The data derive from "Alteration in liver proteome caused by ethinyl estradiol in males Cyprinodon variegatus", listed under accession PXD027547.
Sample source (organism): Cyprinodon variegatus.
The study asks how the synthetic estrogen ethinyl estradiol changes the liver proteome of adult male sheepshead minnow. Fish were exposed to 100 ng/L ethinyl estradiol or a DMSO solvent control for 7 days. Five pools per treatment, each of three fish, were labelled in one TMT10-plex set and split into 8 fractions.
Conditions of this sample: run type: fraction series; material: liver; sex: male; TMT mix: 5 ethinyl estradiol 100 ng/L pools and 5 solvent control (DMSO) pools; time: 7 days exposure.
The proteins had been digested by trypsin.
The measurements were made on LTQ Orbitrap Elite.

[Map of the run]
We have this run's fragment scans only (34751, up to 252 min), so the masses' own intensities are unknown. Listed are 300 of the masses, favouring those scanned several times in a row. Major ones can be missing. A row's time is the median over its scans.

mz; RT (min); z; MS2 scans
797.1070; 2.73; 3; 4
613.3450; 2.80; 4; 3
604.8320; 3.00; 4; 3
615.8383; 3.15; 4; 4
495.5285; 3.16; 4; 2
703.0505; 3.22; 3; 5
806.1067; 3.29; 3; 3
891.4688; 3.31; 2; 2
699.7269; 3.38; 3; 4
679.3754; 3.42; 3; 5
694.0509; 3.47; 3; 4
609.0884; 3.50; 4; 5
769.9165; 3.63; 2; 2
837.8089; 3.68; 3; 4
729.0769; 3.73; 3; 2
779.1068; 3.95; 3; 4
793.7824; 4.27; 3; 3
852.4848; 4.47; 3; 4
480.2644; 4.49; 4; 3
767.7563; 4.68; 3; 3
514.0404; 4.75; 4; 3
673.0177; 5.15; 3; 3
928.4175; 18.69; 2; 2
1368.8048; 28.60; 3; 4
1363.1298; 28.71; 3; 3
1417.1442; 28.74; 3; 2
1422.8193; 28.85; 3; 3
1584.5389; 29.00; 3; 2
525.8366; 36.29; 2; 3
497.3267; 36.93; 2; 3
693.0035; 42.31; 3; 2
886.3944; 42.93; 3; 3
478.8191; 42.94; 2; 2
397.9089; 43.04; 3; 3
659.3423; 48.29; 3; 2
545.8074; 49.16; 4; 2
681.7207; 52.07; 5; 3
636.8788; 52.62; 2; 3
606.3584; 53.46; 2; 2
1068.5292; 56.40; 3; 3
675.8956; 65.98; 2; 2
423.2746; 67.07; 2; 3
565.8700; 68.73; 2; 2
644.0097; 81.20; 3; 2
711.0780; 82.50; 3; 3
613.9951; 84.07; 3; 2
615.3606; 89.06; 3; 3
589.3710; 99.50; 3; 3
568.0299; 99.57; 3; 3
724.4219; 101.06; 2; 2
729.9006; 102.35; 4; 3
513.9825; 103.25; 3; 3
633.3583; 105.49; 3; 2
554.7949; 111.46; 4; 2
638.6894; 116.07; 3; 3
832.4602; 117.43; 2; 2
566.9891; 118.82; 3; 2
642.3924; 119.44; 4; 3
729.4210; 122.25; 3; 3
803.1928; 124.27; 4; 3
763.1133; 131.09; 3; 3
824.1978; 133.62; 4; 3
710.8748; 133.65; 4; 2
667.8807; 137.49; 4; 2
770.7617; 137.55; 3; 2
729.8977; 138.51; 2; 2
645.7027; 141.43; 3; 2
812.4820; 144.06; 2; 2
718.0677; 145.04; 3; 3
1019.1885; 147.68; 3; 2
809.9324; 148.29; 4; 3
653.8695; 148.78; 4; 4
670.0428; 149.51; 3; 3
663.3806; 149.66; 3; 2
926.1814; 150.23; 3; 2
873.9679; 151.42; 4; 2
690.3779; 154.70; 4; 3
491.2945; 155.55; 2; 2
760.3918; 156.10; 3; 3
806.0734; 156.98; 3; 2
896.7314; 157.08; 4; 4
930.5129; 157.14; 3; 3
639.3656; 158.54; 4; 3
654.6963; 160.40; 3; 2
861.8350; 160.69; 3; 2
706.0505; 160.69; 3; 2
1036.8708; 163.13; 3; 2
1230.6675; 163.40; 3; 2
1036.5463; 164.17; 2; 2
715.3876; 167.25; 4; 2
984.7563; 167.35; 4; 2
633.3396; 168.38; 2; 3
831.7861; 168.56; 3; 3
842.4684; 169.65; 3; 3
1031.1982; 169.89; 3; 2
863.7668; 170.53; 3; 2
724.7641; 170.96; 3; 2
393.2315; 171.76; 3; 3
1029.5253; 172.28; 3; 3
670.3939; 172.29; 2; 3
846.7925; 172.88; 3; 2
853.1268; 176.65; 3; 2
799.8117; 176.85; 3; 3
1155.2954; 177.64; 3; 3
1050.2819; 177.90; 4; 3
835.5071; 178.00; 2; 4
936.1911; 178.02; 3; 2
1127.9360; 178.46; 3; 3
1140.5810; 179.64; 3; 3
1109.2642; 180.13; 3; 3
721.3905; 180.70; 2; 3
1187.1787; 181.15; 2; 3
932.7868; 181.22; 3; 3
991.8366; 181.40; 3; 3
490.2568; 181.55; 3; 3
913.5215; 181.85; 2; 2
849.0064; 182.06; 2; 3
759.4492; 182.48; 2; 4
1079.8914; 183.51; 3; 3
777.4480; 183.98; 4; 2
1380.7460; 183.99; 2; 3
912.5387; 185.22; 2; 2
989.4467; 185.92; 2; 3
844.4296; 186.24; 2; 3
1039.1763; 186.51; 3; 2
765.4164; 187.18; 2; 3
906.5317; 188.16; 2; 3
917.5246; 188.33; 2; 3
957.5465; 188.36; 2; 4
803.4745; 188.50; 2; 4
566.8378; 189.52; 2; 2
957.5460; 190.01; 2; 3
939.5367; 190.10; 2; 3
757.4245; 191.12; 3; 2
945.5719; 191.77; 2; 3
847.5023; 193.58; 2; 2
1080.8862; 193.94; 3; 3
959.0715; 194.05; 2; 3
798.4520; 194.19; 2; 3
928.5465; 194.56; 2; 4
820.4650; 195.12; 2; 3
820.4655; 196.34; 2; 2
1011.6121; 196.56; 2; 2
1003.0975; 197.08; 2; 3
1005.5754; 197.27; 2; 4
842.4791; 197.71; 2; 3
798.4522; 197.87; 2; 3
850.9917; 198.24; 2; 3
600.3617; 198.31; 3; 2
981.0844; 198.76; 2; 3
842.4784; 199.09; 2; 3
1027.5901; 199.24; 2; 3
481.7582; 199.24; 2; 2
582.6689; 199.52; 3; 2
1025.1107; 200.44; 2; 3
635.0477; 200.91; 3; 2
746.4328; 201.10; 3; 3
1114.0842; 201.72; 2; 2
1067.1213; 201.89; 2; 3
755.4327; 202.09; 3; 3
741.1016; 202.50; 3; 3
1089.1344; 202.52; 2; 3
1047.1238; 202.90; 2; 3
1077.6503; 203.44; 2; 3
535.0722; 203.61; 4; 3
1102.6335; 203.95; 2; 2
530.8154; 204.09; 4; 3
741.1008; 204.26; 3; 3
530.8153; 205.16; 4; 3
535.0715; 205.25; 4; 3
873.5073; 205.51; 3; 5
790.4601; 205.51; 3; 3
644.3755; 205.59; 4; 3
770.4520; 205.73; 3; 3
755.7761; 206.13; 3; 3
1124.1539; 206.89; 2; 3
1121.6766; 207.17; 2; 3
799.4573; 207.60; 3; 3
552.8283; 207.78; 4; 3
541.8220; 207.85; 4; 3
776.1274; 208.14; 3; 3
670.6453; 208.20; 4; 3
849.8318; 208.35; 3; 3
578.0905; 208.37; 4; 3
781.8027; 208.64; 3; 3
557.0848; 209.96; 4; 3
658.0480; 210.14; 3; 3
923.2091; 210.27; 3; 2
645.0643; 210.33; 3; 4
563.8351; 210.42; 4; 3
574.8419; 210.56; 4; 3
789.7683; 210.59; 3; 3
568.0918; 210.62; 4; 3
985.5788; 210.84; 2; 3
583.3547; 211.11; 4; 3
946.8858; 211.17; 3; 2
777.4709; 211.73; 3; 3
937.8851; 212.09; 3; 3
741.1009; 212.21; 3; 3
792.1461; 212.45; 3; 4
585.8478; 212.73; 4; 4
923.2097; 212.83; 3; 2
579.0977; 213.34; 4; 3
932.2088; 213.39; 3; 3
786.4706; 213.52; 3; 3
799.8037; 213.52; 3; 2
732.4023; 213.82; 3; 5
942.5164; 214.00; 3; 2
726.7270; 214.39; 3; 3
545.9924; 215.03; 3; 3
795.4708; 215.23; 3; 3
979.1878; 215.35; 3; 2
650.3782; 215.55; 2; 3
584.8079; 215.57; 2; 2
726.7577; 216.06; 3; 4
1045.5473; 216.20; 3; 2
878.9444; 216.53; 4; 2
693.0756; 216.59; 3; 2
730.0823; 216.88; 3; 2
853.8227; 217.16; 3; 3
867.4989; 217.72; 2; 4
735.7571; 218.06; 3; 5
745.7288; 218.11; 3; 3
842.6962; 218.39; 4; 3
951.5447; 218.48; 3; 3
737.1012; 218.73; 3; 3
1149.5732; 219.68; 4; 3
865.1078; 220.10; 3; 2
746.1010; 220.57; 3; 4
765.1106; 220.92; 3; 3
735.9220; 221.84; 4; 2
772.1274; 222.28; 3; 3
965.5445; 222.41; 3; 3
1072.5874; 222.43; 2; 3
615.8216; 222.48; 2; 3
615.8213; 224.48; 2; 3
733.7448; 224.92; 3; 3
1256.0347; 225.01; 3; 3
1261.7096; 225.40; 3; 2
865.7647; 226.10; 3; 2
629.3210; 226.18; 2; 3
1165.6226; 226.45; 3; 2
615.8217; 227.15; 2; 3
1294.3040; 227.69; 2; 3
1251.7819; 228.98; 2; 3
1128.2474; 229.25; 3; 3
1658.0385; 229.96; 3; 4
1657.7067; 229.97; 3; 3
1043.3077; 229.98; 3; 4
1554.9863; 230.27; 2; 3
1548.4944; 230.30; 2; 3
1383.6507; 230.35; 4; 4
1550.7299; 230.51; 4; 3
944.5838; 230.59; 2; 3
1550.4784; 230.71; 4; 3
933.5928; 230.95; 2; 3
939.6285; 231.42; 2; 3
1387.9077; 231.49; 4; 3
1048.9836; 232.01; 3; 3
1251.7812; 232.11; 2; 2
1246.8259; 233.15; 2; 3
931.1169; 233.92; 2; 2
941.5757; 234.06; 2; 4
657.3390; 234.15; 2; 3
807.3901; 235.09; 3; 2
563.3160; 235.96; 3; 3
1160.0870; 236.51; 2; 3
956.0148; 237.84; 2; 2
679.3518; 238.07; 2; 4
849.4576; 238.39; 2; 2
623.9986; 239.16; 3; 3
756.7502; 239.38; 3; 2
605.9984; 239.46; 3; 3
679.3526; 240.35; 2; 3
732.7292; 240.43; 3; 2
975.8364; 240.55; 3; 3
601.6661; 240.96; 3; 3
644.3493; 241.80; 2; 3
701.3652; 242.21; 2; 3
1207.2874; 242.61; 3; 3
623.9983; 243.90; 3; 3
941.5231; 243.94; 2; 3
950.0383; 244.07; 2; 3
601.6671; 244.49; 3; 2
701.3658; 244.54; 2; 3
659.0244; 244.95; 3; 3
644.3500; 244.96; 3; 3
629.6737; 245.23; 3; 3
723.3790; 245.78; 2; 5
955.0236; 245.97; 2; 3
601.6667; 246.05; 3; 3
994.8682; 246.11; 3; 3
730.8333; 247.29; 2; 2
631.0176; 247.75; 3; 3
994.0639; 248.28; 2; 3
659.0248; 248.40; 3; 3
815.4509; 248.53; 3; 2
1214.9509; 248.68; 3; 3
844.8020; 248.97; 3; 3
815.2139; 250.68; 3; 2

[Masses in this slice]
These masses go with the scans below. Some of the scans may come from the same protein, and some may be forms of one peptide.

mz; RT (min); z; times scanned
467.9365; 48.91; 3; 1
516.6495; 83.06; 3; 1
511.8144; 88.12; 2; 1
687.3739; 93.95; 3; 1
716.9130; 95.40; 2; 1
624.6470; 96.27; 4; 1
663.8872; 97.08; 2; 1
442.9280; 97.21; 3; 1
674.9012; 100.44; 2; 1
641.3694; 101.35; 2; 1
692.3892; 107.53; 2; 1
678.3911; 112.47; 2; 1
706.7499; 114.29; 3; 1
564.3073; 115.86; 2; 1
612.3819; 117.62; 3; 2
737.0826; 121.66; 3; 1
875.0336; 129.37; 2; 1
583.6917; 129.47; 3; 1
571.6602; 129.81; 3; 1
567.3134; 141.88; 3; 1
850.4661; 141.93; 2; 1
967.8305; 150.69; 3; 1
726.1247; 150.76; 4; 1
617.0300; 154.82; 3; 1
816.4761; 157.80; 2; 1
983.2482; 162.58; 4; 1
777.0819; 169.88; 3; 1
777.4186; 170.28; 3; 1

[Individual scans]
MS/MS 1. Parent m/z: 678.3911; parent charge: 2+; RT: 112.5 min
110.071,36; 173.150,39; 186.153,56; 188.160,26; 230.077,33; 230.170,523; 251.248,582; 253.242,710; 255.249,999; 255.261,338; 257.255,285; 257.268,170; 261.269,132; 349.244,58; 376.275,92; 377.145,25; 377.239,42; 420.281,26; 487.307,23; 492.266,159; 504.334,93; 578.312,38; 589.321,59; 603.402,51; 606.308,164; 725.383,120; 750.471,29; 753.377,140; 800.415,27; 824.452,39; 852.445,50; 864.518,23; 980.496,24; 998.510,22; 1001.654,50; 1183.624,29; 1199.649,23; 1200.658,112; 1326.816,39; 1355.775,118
Candidate peptides:
1) [+229.1629]-FN[+0.9840]NFVQK[+229.1629]	near certain, 99%
Ions assigned:
230.170 cleaved tag
349.244 a1
376.275 y1
377.239 b1
487.307 y2-NH3
492.266 b2
504.334 y2
578.312 a3
603.402 y3
606.308 b3
725.383 a4
750.471 y4
753.377 b4
824.452 a5
852.445 b5
864.518 y5
980.496 b6
1355.775 precursor

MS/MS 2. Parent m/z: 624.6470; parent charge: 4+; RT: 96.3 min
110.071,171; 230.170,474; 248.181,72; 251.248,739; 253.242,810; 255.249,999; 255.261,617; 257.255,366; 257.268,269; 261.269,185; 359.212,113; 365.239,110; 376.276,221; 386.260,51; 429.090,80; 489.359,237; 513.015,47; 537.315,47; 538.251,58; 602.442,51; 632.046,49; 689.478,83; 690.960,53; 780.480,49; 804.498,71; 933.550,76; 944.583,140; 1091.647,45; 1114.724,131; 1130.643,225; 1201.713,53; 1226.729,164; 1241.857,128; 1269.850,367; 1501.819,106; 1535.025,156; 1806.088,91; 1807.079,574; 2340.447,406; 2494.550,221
Candidate peptides:
1) [+229.1629]-EVK[+229.1629]PK[+229.1629]PPVEDSLLK[+229.1629]	near certain, 99%
Ions assigned:
230.170 cleaved tag
359.212 b1
376.276 y1
489.359 y2
538.251 internal PPVED
602.442 y3
632.046 b11³⁺
689.478 y4
804.498 y5
933.550 y6
1226.729 y9
1241.857 a5
1269.850 b5
1807.079 b10

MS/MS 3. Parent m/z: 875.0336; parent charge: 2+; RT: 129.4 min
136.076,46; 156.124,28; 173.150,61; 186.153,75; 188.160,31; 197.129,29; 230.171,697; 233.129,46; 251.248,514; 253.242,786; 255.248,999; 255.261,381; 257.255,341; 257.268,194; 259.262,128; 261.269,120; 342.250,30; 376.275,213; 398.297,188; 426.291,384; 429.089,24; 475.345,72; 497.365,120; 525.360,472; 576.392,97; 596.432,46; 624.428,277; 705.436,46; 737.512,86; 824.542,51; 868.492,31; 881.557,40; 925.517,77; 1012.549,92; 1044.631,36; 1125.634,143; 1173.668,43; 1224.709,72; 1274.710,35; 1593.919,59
Candidate peptides:
1) [+229.1629]-PVVVLSGYETVK[+229.1629]	near certain, 99%
Ions assigned:
136.076 imm. Y
230.171 cleaved tag
376.275 y1
398.297 a2
426.291 b2
475.345 y2
497.365 a3
525.360 b3
576.392 y3
596.432 a4
624.428 b4
705.436 y4
737.512 b5
824.542 b6
868.492 y5
881.557 b7
925.517 y6
1012.549 y7
1044.631 b8
1125.634 y8
1173.668 b9
1224.709 y9
1274.710 b10

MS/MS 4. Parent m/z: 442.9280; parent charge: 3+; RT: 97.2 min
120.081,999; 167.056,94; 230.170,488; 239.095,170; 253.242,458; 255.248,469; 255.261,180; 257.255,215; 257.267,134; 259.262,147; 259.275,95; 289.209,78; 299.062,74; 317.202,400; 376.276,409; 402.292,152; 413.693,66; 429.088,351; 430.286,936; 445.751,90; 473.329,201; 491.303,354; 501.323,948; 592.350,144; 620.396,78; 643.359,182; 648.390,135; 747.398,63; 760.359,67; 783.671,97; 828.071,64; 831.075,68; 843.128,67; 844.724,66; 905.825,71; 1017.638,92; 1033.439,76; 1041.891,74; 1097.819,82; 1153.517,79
Candidate peptides:
1) [+229.1629]-SLAFSTDK[+229.1629]	near certain, 99%
Ions assigned:
120.081 imm. F
230.170 cleaved tag
289.209 a1
317.202 b1
376.276 y1
402.292 a2
430.286 b2
473.329 a3
491.303 y2
501.323 b3
592.350 y3
620.396 a4
648.390 b4

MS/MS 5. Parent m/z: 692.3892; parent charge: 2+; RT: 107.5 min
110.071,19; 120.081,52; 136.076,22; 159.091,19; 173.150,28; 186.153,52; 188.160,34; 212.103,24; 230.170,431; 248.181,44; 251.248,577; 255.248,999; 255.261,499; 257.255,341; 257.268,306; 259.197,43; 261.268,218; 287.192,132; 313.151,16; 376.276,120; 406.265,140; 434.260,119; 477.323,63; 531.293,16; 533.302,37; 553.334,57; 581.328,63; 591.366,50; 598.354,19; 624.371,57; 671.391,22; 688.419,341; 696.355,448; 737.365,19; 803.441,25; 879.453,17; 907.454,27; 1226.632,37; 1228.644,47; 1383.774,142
Candidate peptides:
1) [+229.1629]-GFFDPNTK[+229.1629]	near certain, 99%
Ions assigned:
120.081 imm. F
230.170 cleaved tag
259.197 a1
287.192 b1
313.151 internal PNT
376.276 y1
406.265 a2
434.260 b2
477.323 y2
553.334 a3
581.328 b3
591.366 y3
671.391 y4-NH3
688.419 y4
696.355 b4
803.441 y5
879.453 a6
907.454 b6
1383.774 precursor

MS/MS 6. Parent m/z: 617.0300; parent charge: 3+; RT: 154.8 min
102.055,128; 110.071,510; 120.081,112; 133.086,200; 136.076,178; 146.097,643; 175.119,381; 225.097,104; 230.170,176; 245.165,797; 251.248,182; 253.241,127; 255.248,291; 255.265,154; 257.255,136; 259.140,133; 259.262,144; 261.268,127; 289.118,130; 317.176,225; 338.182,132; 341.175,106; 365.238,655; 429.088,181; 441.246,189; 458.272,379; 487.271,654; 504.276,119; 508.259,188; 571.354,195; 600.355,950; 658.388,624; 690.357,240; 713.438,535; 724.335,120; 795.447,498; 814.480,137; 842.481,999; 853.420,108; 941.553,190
Candidate peptides:
1) [+229.1629]-GAEILEVLHSLPSVR	near certain, 99%
Ions assigned:
102.055 imm. E
110.071 imm. H
175.119 y1
225.097 internal HS
230.170 cleaved tag
338.182 internal LHS
441.246 y4-NH3
458.272 y4
487.271 b3
571.354 y5
600.355 b4
658.388 y6
713.438 b5
795.447 y7
842.481 b6
941.553 b7

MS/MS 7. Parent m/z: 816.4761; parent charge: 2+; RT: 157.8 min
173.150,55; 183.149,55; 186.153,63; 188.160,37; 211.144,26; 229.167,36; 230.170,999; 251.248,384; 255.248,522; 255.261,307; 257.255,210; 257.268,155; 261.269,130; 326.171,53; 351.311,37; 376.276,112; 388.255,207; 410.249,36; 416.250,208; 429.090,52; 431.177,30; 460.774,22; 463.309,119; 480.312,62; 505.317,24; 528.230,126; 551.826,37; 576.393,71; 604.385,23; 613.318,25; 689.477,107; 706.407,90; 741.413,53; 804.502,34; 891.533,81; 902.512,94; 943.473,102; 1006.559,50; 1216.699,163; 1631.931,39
Candidate peptides:
1) [+229.1629]-WPLDSDLLSK[+229.1629]	near certain, 99%
Ions assigned:
230.170 cleaved tag
326.171 internal PLD
376.276 y1
388.255 a1
416.250 b1
431.177 internal LDSD
463.309 y2
528.230 internal PLDSD
576.393 y3
689.477 y4
741.413 b4
804.502 y5
891.533 y6
943.473 b6
1006.559 y7
1216.699 y9
1631.931 precursor

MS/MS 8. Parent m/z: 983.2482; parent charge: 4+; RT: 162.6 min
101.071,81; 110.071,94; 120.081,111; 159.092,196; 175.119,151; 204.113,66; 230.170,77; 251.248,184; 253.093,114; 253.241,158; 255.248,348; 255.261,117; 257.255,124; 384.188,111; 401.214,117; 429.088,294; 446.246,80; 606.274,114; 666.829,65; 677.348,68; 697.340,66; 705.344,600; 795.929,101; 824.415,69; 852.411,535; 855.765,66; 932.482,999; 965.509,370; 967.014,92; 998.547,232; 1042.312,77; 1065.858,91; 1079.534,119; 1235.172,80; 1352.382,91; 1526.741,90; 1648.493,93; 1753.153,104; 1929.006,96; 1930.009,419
Candidate peptides:
1) [+229.1629]-DTC[+57.0215]VFINQWQINHDPELWK[+229.1629]DPSSFIPER	very likely, 90%
Ions assigned:
101.071 imm. Q
110.071 imm. H
120.081 imm. F
159.092 imm. W
175.119 y1
230.170 cleaved tag
253.093 internal HD
384.188 y3-NH3
401.214 y3
446.246 b2
606.274 b3
677.348 a4
705.344 b4
795.929 y11²⁺
824.415 a5
852.411 b5
932.482 y8
998.547 internal PELWK[+229.1629]D
1079.534 b7

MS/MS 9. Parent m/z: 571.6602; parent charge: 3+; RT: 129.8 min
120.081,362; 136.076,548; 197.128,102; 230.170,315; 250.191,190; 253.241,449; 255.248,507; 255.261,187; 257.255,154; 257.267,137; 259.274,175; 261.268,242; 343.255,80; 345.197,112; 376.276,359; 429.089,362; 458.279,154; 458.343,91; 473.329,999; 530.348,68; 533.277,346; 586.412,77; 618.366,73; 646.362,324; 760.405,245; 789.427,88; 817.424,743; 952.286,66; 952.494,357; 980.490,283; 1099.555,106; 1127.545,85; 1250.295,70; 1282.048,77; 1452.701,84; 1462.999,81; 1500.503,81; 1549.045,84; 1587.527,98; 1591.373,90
Candidate peptides:
1) [+229.1629]-DTSLNGYFIPK[+229.1629]	near certain, 99%
Ions assigned:
120.081 imm. F
136.076 imm. Y
230.170 cleaved tag
345.197 b1
376.276 y1
473.329 y2
533.277 b3
586.412 y3
618.366 a4
646.362 b4
760.405 b5
789.427 a6
817.424 b6
952.494 a7
980.490 b7

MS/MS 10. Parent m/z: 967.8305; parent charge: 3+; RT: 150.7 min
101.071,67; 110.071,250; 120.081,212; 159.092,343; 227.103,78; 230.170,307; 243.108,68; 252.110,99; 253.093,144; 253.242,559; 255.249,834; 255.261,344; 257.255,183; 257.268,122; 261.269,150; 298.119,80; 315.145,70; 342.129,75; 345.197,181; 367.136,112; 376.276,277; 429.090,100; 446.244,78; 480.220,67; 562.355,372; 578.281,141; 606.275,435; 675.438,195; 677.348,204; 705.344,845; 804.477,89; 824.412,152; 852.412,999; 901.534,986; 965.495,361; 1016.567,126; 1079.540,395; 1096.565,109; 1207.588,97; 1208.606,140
Compared with scan 8, this peptide measures about 1028.49 Da lighter. Recurring here: that scan's b2, b3, b4, b5 and b7.
Candidate peptides:
1) [+229.1629]-DTC[+57.0215]VFINQWQINHDPELWK[+229.1629]	near certain, 99%
Ions assigned:
101.071 imm. Q
110.071 imm. H
120.081 imm. F
159.092 imm. W
227.103 internal PE
230.170 cleaved tag
243.108 internal NQ
252.110 internal NH
253.093 internal HD
315.145 internal QW
342.129 internal DPE
345.197 b1
367.136 internal NHD
376.276 y1
446.244 b2
480.220 internal INHD
562.355 y2
578.281 a3
606.275 b3
675.438 y3
677.348 a4
705.344 b4
804.477 y4
824.412 a5
852.412 b5
901.534 y5
965.495 b6
1016.567 y6
1079.540 b7
1207.588 b8

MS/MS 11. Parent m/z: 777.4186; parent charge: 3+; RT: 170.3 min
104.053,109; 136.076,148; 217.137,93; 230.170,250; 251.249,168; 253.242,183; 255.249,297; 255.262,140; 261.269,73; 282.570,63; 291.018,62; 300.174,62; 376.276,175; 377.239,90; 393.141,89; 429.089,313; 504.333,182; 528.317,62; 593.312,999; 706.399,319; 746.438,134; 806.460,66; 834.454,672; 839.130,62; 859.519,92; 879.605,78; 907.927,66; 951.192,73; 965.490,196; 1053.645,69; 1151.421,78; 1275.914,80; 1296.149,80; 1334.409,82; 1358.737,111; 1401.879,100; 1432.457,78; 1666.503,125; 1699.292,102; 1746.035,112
Candidate peptides:
1) [+229.1629]-FTDIQMLNDYLNQQK[+229.1629] selected as M+1	near certain, 98%
Ions assigned:
104.053 imm. M
136.076 imm. Y
230.170 cleaved tag
376.276 y1
377.239 b1
393.141 internal NDY
504.333 y2
593.312 b3
706.399 b4
746.438 y4
806.460 a5
834.454 b5
859.519 y5
965.490 b6

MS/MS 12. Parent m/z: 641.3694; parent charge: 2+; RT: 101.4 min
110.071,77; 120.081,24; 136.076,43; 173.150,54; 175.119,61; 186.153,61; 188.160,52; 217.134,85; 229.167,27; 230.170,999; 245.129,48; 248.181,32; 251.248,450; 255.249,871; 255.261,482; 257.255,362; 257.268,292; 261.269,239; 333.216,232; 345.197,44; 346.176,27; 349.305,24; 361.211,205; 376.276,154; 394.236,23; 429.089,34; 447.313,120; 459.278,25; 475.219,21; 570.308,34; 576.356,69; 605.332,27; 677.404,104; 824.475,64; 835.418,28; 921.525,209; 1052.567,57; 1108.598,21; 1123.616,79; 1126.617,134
Candidate peptides:
1) [+229.1629]-MPFTEAK[+229.1629]	near certain, 99%
Ions assigned:
120.081 imm. F
230.170 cleaved tag
333.216 a1
346.176 internal PFT
361.211 b1
376.276 y1
447.313 y2
475.219 internal PFTE
576.356 y3
605.332 b3
677.404 y4
824.475 y5
835.418 b5
921.525 y6

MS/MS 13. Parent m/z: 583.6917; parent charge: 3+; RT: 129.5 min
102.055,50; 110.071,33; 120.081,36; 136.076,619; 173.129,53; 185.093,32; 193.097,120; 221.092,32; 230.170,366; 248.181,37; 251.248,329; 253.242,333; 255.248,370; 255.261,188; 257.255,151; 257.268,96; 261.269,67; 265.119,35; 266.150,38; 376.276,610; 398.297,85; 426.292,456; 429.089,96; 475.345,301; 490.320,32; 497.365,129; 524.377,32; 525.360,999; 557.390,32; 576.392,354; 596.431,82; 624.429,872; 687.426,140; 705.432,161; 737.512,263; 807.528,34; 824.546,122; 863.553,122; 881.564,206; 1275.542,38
Same neutral mass as scan 3, at another charge and at about the same time. Shared peaks include scan 3's b4, b5, b6, b7, y1, y2, y3 and y4.
Candidate peptides:
1) [+229.1629]-PVVVLSGYETVK[+229.1629]	near certain, 99%
Ions assigned:
102.055 imm. E
136.076 imm. Y
193.097 internal GY-CO
221.092 internal GY
230.170 cleaved tag
376.276 y1
398.297 a2
426.292 b2
475.345 y2
497.365 a3
525.360 b3
576.392 y3
596.431 a4
624.429 b4
687.426 y4-H2O
705.432 y4
737.512 b5
824.546 b6
863.553 b7-H2O
881.564 b7

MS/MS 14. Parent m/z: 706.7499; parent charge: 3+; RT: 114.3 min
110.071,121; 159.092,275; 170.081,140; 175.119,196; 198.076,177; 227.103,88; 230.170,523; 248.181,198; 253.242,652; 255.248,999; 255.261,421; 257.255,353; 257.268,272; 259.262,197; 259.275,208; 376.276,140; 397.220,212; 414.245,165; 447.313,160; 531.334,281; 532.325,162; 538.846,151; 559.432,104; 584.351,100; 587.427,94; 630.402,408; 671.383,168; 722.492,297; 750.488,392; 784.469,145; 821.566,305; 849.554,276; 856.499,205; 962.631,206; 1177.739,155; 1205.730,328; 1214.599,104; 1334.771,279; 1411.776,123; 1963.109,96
Candidate peptides:
1) [+229.1629]-K[+229.1629]YVLNEELSGLPAAR	near certain, 99%
Ions assigned:
175.119 y1
230.170 cleaved tag
397.220 y4-NH3
414.245 y4
538.846 b5²⁺
559.432 a1
584.351 y6
587.427 b1
671.383 y7
722.492 a2
750.488 b2
784.469 y8
821.566 a3
849.554 b3
1177.739 a6
1205.730 b6
1334.771 b7

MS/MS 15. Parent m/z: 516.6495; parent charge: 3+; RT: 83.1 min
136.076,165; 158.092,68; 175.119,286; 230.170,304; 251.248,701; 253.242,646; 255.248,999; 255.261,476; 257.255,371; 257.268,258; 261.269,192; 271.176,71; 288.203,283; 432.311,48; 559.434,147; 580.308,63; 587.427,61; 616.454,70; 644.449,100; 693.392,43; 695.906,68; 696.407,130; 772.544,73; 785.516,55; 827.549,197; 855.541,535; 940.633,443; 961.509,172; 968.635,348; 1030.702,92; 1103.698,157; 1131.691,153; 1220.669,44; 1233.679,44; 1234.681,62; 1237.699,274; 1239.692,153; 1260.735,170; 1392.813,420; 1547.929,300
Candidate peptides:
1) [+229.1629]-K[+229.1629]GPNLYELR	near certain, 99%
Ions assigned:
136.076 imm. Y
158.092 y1-NH3
175.119 y1
230.170 cleaved tag
271.176 y2-NH3
288.203 y2
559.434 a1
580.308 y4
587.427 b1
616.454 a2
644.449 b2
693.392 y5
827.549 a4
855.541 b4
940.633 a5
961.509 y8
968.635 b5
1103.698 a6
1131.691 b6
1260.735 b7
1547.929 precursor

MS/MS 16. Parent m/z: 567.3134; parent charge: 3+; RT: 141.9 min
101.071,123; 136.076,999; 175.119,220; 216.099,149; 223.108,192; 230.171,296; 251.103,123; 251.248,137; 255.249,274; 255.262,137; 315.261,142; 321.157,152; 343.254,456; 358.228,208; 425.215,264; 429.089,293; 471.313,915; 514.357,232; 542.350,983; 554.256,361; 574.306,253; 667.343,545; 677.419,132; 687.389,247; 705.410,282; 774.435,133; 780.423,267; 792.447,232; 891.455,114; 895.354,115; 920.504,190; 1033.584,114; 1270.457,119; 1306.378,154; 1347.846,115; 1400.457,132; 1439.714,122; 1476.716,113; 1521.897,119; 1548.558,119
Candidate peptides:
1) [+229.1629]-IQAYSQLLESYR	near certain, 99%
Ions assigned:
101.071 imm. Q
136.076 imm. Y
175.119 y1
216.099 internal SQ
223.108 internal YS-CO
230.171 cleaved tag
251.103 internal YS
315.261 a1
321.157 y2-NH3
343.254 b1
425.215 y3
471.313 b2
514.357 a3
542.350 b3
554.256 y4
667.343 y5
677.419 a4
705.410 b4
774.435 b5-H2O
780.423 y6
792.447 b5
891.455 y7-NH3
920.504 b6
1033.584 b7

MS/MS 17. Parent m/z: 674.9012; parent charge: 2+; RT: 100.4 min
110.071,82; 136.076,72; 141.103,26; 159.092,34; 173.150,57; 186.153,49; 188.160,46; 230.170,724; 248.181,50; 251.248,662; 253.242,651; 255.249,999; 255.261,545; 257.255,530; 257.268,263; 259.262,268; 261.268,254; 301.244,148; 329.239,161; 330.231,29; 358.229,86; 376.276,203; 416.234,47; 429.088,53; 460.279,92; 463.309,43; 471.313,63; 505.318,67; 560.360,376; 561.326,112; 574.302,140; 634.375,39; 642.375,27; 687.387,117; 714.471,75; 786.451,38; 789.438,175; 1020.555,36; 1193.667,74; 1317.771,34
Candidate peptides:
1) [+229.1629]-VMTIDPSK[+229.1629]	near certain, 99%
Ions assigned:
230.170 cleaved tag
301.244 a1
329.239 b1
376.276 y1
460.279 b2
463.309 y2
560.360 y3
561.326 b3
789.438 b5
1020.555 y7
Probably mixed in: [+229.1629]-ASGEIVYC[+57.0215]GLVHEK[+229.1629] [z=3] - y2 505.318, b4 574.302, y3 642.375, b5 687.387, b6 786.451

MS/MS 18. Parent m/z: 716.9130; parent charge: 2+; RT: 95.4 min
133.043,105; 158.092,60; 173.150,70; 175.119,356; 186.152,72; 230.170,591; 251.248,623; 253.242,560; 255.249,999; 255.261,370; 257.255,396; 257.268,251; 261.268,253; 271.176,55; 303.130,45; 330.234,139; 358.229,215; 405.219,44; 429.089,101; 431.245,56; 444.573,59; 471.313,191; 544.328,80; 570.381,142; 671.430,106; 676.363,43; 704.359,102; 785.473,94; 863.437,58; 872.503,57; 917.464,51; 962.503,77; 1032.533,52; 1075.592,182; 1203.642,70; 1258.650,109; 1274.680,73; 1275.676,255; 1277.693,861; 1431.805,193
Candidate peptides:
1) [+229.1629]-QLVTNSC[+57.0215]LIR	near certain, 99%
Ions assigned:
133.043 imm. C(cam)
158.092 y1-NH3
175.119 y1
230.170 cleaved tag
271.176 y2-NH3
303.130 internal TNS
330.234 a1
358.229 b1
471.313 b2
570.381 b3
671.430 b4
785.473 b5
863.437 y7
872.503 b6
962.503 y8
1032.533 b7
1075.592 y9

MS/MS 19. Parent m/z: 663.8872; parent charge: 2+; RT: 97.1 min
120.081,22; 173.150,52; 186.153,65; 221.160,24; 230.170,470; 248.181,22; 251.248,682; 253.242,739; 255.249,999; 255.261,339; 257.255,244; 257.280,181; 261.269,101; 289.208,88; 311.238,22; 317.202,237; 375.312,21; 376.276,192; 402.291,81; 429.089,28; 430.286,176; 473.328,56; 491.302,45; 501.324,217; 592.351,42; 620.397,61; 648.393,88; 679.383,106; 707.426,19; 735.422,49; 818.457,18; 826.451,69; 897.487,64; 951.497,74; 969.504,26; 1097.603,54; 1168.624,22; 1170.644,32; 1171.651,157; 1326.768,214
The same neutral mass as scan 4, in a different charge state and at about the same time. Recurring here: scan 4's b1, b2, b3, b4, y1, y2 and y3.
Candidate peptides:
1) [+229.1629]-SLAFSTDK[+229.1629]	near certain, 99%
Ions assigned:
120.081 imm. F
230.170 cleaved tag
289.208 a1
317.202 b1
376.276 y1
402.291 a2
430.286 b2
473.328 a3
491.302 y2
501.324 b3
592.351 y3
620.397 a4
648.393 b4
679.383 y4
707.426 a5
735.422 b5
818.457 b6-H2O
826.451 y5
897.487 y6
951.497 b7
1326.768 precursor

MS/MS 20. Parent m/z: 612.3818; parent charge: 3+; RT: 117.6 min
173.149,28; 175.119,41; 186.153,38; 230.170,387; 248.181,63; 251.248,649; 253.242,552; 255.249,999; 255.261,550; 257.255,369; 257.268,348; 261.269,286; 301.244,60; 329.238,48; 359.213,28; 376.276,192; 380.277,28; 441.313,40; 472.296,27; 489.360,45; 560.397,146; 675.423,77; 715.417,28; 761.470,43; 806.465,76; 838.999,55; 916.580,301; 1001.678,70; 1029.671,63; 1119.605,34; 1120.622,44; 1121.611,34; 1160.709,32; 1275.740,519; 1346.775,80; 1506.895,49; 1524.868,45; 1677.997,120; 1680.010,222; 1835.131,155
Candidate peptides:
1) [+229.1629]-VK[+229.1629]TELMDAIK[+229.1629]	near certain, 99%
Ions assigned:
230.170 cleaved tag
301.244 a1
329.238 b1
376.276 y1
489.360 y2
560.397 y3
675.423 y4
806.465 y5
916.580 b4
1001.678 a5
1029.671 b5
1160.709 b6
1275.740 b7
1346.775 b8
1506.895 y9
1835.131 precursor

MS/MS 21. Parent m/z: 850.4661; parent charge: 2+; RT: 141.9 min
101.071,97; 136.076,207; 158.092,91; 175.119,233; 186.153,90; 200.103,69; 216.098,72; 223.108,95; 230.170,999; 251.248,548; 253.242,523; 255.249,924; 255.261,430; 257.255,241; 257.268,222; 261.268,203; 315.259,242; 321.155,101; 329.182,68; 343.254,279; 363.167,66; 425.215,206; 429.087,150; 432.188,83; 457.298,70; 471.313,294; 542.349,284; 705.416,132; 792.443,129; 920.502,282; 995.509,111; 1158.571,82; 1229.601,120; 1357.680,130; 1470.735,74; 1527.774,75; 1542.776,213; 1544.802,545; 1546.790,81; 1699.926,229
Same neutral mass as scan 16, in a different charge state and at about the same time. Recurring here: that scan's b1, b2, b3, b4, b5, b6, y1 and y3.
Candidate peptides:
1) [+229.1629]-IQAYSQLLESYR	near certain, 99%
Ions assigned:
101.071 imm. Q
136.076 imm. Y
158.092 y1-NH3
175.119 y1
230.170 cleaved tag
315.259 a1
321.155 y2-NH3
329.182 internal SQL
343.254 b1
363.167 internal QAY
425.215 y3
471.313 b2
542.349 b3
705.416 b4
792.443 b5
920.502 b6
995.509 y8
1158.571 y9
1229.601 y10
1357.680 y11
1699.926 precursor

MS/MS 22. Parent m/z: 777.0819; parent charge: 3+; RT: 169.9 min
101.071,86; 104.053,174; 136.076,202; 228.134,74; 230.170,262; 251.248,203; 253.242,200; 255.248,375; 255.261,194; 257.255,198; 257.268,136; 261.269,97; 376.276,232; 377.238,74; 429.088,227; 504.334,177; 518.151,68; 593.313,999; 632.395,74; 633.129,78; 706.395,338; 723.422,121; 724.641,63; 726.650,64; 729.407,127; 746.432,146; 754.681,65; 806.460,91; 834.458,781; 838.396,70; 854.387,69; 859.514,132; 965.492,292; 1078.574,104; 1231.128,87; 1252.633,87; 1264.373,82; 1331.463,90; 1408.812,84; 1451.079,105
Candidate peptides:
1) [+229.1629]-FTDIQMLNDYLNQQK[+229.1629]	near certain, 99%
Ions assigned:
101.071 imm. Q
104.053 imm. M
136.076 imm. Y
228.134 internal LN
230.170 cleaved tag
376.276 y1
377.238 b1
504.334 y2
593.313 b3
632.395 y3
706.395 b4
729.407 y4-NH3
746.432 y4
806.460 a5
834.458 b5
859.514 y5
965.492 b6
1078.574 b7

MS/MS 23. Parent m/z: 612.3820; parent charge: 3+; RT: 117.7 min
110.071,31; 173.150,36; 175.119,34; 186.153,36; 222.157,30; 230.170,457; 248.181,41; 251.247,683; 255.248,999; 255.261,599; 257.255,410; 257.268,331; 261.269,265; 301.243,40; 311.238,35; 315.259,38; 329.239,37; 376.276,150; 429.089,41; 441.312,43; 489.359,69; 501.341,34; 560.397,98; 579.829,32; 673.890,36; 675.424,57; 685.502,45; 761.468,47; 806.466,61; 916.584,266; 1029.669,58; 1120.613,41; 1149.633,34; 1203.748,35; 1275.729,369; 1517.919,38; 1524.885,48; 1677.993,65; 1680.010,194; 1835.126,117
Same precursor as scan 20 and at about the same time. The peaks in common include that scan's b4, b5, b7, y1, y2, y3, y4 and y5.
Candidate peptides:
1) [+229.1629]-VK[+229.1629]TELMDAIK[+229.1629]	near certain, 99%
Ions assigned:
230.170 cleaved tag
301.243 a1
329.239 b1
376.276 y1
489.359 y2
560.397 y3
673.890 b8²⁺
675.424 y4
806.466 y5
916.584 b4
1029.669 b5
1149.633 y8
1275.729 b7
1835.126 precursor

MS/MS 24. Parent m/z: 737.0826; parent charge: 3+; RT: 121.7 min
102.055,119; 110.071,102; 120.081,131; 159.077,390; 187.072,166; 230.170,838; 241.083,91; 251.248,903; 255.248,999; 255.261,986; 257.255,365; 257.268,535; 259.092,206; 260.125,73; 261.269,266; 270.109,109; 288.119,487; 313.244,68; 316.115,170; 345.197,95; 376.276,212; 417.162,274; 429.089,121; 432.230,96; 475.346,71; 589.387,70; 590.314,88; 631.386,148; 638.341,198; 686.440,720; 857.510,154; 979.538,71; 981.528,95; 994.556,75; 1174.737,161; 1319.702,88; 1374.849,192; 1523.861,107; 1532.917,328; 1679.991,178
Candidate peptides:
1) TGEEIFGTLSMK[+229.1629]PNVK[+229.1629]	near certain, 99%
Ions assigned:
102.055 imm. E
120.081 imm. F
159.077 b2
230.170 cleaved tag
260.125 a3
270.109 b3-H2O
288.119 b3
316.115 internal GEE
376.276 y1
417.162 b4
475.346 y2
589.387 y3
631.386 y7²⁺
686.440 y4
1174.737 y6
1374.849 y8
1532.917 y10
1679.991 y11

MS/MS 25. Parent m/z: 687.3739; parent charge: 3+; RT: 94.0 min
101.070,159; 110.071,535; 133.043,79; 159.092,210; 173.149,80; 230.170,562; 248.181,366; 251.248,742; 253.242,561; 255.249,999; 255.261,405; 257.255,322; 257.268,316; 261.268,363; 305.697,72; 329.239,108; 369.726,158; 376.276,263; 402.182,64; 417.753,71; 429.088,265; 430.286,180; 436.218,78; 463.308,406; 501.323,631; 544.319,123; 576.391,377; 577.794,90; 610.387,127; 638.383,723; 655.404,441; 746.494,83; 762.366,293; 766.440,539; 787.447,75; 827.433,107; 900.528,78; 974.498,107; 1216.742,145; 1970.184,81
Candidate peptides:
1) [+229.1629]-VTAHQLC[+57.0215]DC[+57.0215]GIISK[+229.1629]	near certain, 99%
Ions assigned:
101.070 imm. Q
110.071 imm. H
133.043 imm. C(cam)
230.170 cleaved tag
329.239 b1
376.276 y1
402.182 internal QLC[+57.0215]
430.286 b2
463.308 y2
501.323 b3
576.391 y3
577.794 b8²⁺
610.387 a4
638.383 b4
746.494 y5
766.440 b5

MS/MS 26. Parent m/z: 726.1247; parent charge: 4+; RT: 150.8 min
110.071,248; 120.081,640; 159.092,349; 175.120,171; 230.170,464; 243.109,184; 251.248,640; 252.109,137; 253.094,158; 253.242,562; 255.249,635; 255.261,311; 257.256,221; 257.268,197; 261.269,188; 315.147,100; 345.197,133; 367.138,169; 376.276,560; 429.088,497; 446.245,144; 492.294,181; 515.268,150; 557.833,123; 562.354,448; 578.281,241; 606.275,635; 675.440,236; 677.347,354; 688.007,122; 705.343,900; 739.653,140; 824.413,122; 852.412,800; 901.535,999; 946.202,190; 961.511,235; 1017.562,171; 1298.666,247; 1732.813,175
The same neutral mass as scan 10, in a different charge state and at about the same time. The peaks in common include scan 10's b2, b3, b4, b5, y1, y2, y3 and y5.
Candidate peptides:
1) [+229.1629]-DTC[+57.0215]VFINQWQINHDPELWK[+229.1629]	near certain, 99%
Ions assigned:
110.071 imm. H
120.081 imm. F
159.092 imm. W
230.170 cleaved tag
243.109 internal NQ
252.109 internal NH
253.094 internal HD
315.147 internal QW
345.197 b1
367.138 internal NHD
376.276 y1
446.245 b2
562.354 y2
578.281 a3
606.275 b3
675.440 y3
677.347 a4
705.343 b4
824.413 a5
852.412 b5
901.535 y5

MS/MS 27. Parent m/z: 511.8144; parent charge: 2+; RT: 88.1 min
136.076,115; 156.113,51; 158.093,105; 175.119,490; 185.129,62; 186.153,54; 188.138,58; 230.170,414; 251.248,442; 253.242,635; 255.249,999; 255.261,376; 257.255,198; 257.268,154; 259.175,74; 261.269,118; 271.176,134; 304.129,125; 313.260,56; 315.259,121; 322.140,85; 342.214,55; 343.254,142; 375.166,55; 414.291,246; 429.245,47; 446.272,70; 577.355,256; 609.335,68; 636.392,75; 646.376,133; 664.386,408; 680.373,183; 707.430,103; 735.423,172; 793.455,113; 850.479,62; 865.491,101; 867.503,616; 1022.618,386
Candidate peptides:
1) [+229.1629]-LAYSALR	very likely, 95%
Ions assigned:
136.076 imm. Y
158.093 y1-NH3
175.119 y1
230.170 cleaved tag
271.176 y2-NH3
304.129 internal AYS-H2O
315.259 a1
322.140 internal AYS
342.214 y3-NH3
343.254 b1
414.291 b2
429.245 y4-NH3
446.272 y4
577.355 b3
609.335 y5
636.392 a4
646.376 b4-H2O
664.386 b4
680.373 y6
707.430 a5
735.423 b5
1022.618 precursor

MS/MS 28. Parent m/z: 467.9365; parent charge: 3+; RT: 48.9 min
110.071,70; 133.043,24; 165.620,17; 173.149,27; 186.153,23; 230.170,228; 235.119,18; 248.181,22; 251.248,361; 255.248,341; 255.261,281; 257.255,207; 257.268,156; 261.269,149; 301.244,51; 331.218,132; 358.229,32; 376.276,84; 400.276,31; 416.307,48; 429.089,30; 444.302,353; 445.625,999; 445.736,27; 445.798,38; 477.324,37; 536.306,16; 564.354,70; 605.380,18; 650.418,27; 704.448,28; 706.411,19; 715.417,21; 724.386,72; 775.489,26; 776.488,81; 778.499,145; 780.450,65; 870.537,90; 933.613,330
Candidate peptides:
1) [+229.1629]-TIPHC[+57.0215]STK[+229.1629]	near certain, 99%
Ions assigned:
110.071 imm. H
133.043 imm. C(cam)
230.170 cleaved tag
331.218 b1
376.276 y1
416.307 a2
444.302 b2
477.324 y2
564.354 y3
724.386 y4

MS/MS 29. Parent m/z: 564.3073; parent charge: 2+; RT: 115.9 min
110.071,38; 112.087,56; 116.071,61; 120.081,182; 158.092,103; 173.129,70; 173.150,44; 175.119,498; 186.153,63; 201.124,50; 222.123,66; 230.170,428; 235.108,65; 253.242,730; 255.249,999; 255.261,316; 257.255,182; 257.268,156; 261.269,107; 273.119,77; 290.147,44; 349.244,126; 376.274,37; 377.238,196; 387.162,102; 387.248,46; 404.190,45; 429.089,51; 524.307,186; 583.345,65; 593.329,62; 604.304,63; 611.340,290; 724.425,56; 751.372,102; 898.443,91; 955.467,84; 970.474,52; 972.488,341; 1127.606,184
Candidate peptides:
1) [+229.1629]-FFSLNDR	near certain, 99%
Ions assigned:
112.087 imm. R-NH3
120.081 imm. F
158.092 y1-NH3
175.119 y1
230.170 cleaved tag
273.119 y2-NH3
290.147 y2
349.244 a1
377.238 b1
387.162 y3-NH3
404.190 y3
524.307 b2
583.345 a3
593.329 b3-H2O
604.304 y5
611.340 b3
724.425 b4
751.372 y6
1127.606 precursor

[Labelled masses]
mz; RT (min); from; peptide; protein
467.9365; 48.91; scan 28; [+229.1629]-TIPHC[+57.0215]STK[+229.1629]; Cytochrome P450 1A (A0A3Q2CQH2)
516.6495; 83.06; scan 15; [+229.1629]-K[+229.1629]GPNLYELR; Nipsnap homolog 1 (C. elegans) (A0A3Q2EI40)
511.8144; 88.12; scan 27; [+229.1629]-LAYSALR; Cytochrome P450 1A (A0A3Q2CQH2)
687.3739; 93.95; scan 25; [+229.1629]-VTAHQLC[+57.0215]DC[+57.0215]GIISK[+229.1629]; Desmoplakin a (A0A3Q2DHX6)
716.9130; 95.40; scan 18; [+229.1629]-QLVTNSC[+57.0215]LIR; type I protein arginine methyltransferase (A0A3Q2CCR9)
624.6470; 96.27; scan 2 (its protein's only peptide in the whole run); [+229.1629]-EVK[+229.1629]PK[+229.1629]PPVEDSLLK[+229.1629]; Aryl hydrocarbon receptor (A0A3Q2DSY3) (rests on one peptide)
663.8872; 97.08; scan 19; [+229.1629]-SLAFSTDK[+229.1629]; Cytochrome P450 1A (A0A3Q2CQH2)
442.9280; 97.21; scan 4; [+229.1629]-SLAFSTDK[+229.1629]; Cytochrome P450 1A (A0A3Q2CQH2)
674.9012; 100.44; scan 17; [+229.1629]-VMTIDPSK[+229.1629]; Desmoplakin a (A0A3Q2DHX6)
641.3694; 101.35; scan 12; [+229.1629]-MPFTEAK[+229.1629]; Desmoplakin a (A0A3Q2DHX6)
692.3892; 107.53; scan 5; [+229.1629]-GFFDPNTK[+229.1629]; Desmoplakin a (A0A3Q2DHX6)
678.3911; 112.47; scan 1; [+229.1629]-FN[+0.9840]NFVQK[+229.1629]; Cytochrome P450 1A (A0A3Q2CQH2)
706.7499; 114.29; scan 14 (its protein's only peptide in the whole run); [+229.1629]-K[+229.1629]YVLNEELSGLPAAR; Fatty acyl-CoA reductase (A0A3Q2DK15) (rests on one peptide)
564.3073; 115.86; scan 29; [+229.1629]-FFSLNDR; Cytochrome P450 1A (A0A3Q2CQH2)
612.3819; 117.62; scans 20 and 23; [+229.1629]-VK[+229.1629]TELMDAIK[+229.1629]; 26S proteasome non-ATPase regulatory subunit 6 (A0A3Q2G0H4)
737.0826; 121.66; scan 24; TGEEIFGTLSMK[+229.1629]PNVK[+229.1629]; type I protein arginine methyltransferase (A0A3Q2CCR9)
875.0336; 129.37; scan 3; [+229.1629]-PVVVLSGYETVK[+229.1629]; Cytochrome P450 1A (A0A3Q2CQH2)
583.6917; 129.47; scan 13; [+229.1629]-PVVVLSGYETVK[+229.1629]; Cytochrome P450 1A (A0A3Q2CQH2)
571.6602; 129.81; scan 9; [+229.1629]-DTSLNGYFIPK[+229.1629]; Cytochrome P450 1A (A0A3Q2CQH2)
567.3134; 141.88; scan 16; [+229.1629]-IQAYSQLLESYR; 26S proteasome non-ATPase regulatory subunit 6 (A0A3Q2G0H4)
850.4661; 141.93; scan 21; [+229.1629]-IQAYSQLLESYR; 26S proteasome non-ATPase regulatory subunit 6 (A0A3Q2G0H4)
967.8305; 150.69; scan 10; [+229.1629]-DTC[+57.0215]VFINQWQINHDPELWK[+229.1629]; Cytochrome P450 1A (A0A3Q2CQH2)
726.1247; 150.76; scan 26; [+229.1629]-DTC[+57.0215]VFINQWQINHDPELWK[+229.1629]; Cytochrome P450 1A (A0A3Q2CQH2)
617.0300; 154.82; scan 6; [+229.1629]-GAEILEVLHSLPSVR; 26S proteasome non-ATPase regulatory subunit 6 (A0A3Q2G0H4)
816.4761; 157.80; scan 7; [+229.1629]-WPLDSDLLSK[+229.1629]; 26S proteasome non-ATPase regulatory subunit 6 (A0A3Q2G0H4)
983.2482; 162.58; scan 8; [+229.1629]-DTC[+57.0215]VFINQWQINHDPELWK[+229.1629]DPSSFIPER; Cytochrome P450 1A (A0A3Q2CQH2)
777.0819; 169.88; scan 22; [+229.1629]-FTDIQMLNDYLNQQK[+229.1629]; Desmoplakin a (A0A3Q2DHX6)
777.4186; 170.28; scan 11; [+229.1629]-FTDIQMLNDYLNQQK[+229.1629] selected as M+1; Desmoplakin a (A0A3Q2DHX6)

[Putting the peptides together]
- Scans 1, 3, 4, 8, 9, 10, 13, 19, 26, 27, 28 and 29: 9 peptides of Cytochrome P450 1A (A0A3Q2CQH2). These scans cover residues 87-98, 125-132, 142-148, 256-269 and 390-436 of its 521 residues.
- Scans 5, 11, 12, 17, 22 and 25: 5 peptides of Desmoplakin a (A0A3Q2DHX6). These scans cover residues 914-928, 1356-1363, 1373-1386, 1427-1433 and 1809-1816 of its 2255 residues.
- Scans 6, 7, 16, 20, 21 and 23: 4 peptides of 26S proteasome non-ATPase regulatory subunit 6 (A0A3Q2G0H4). These scans cover residues 37-46, 63-72, 243-257 and 301-312 of its 389 residues.
- Scans 18 and 24: 2 peptides of type I protein arginine methyltransferase (A0A3Q2CCR9). These scans cover residues 312-321 and 395-410 of its 439 residues.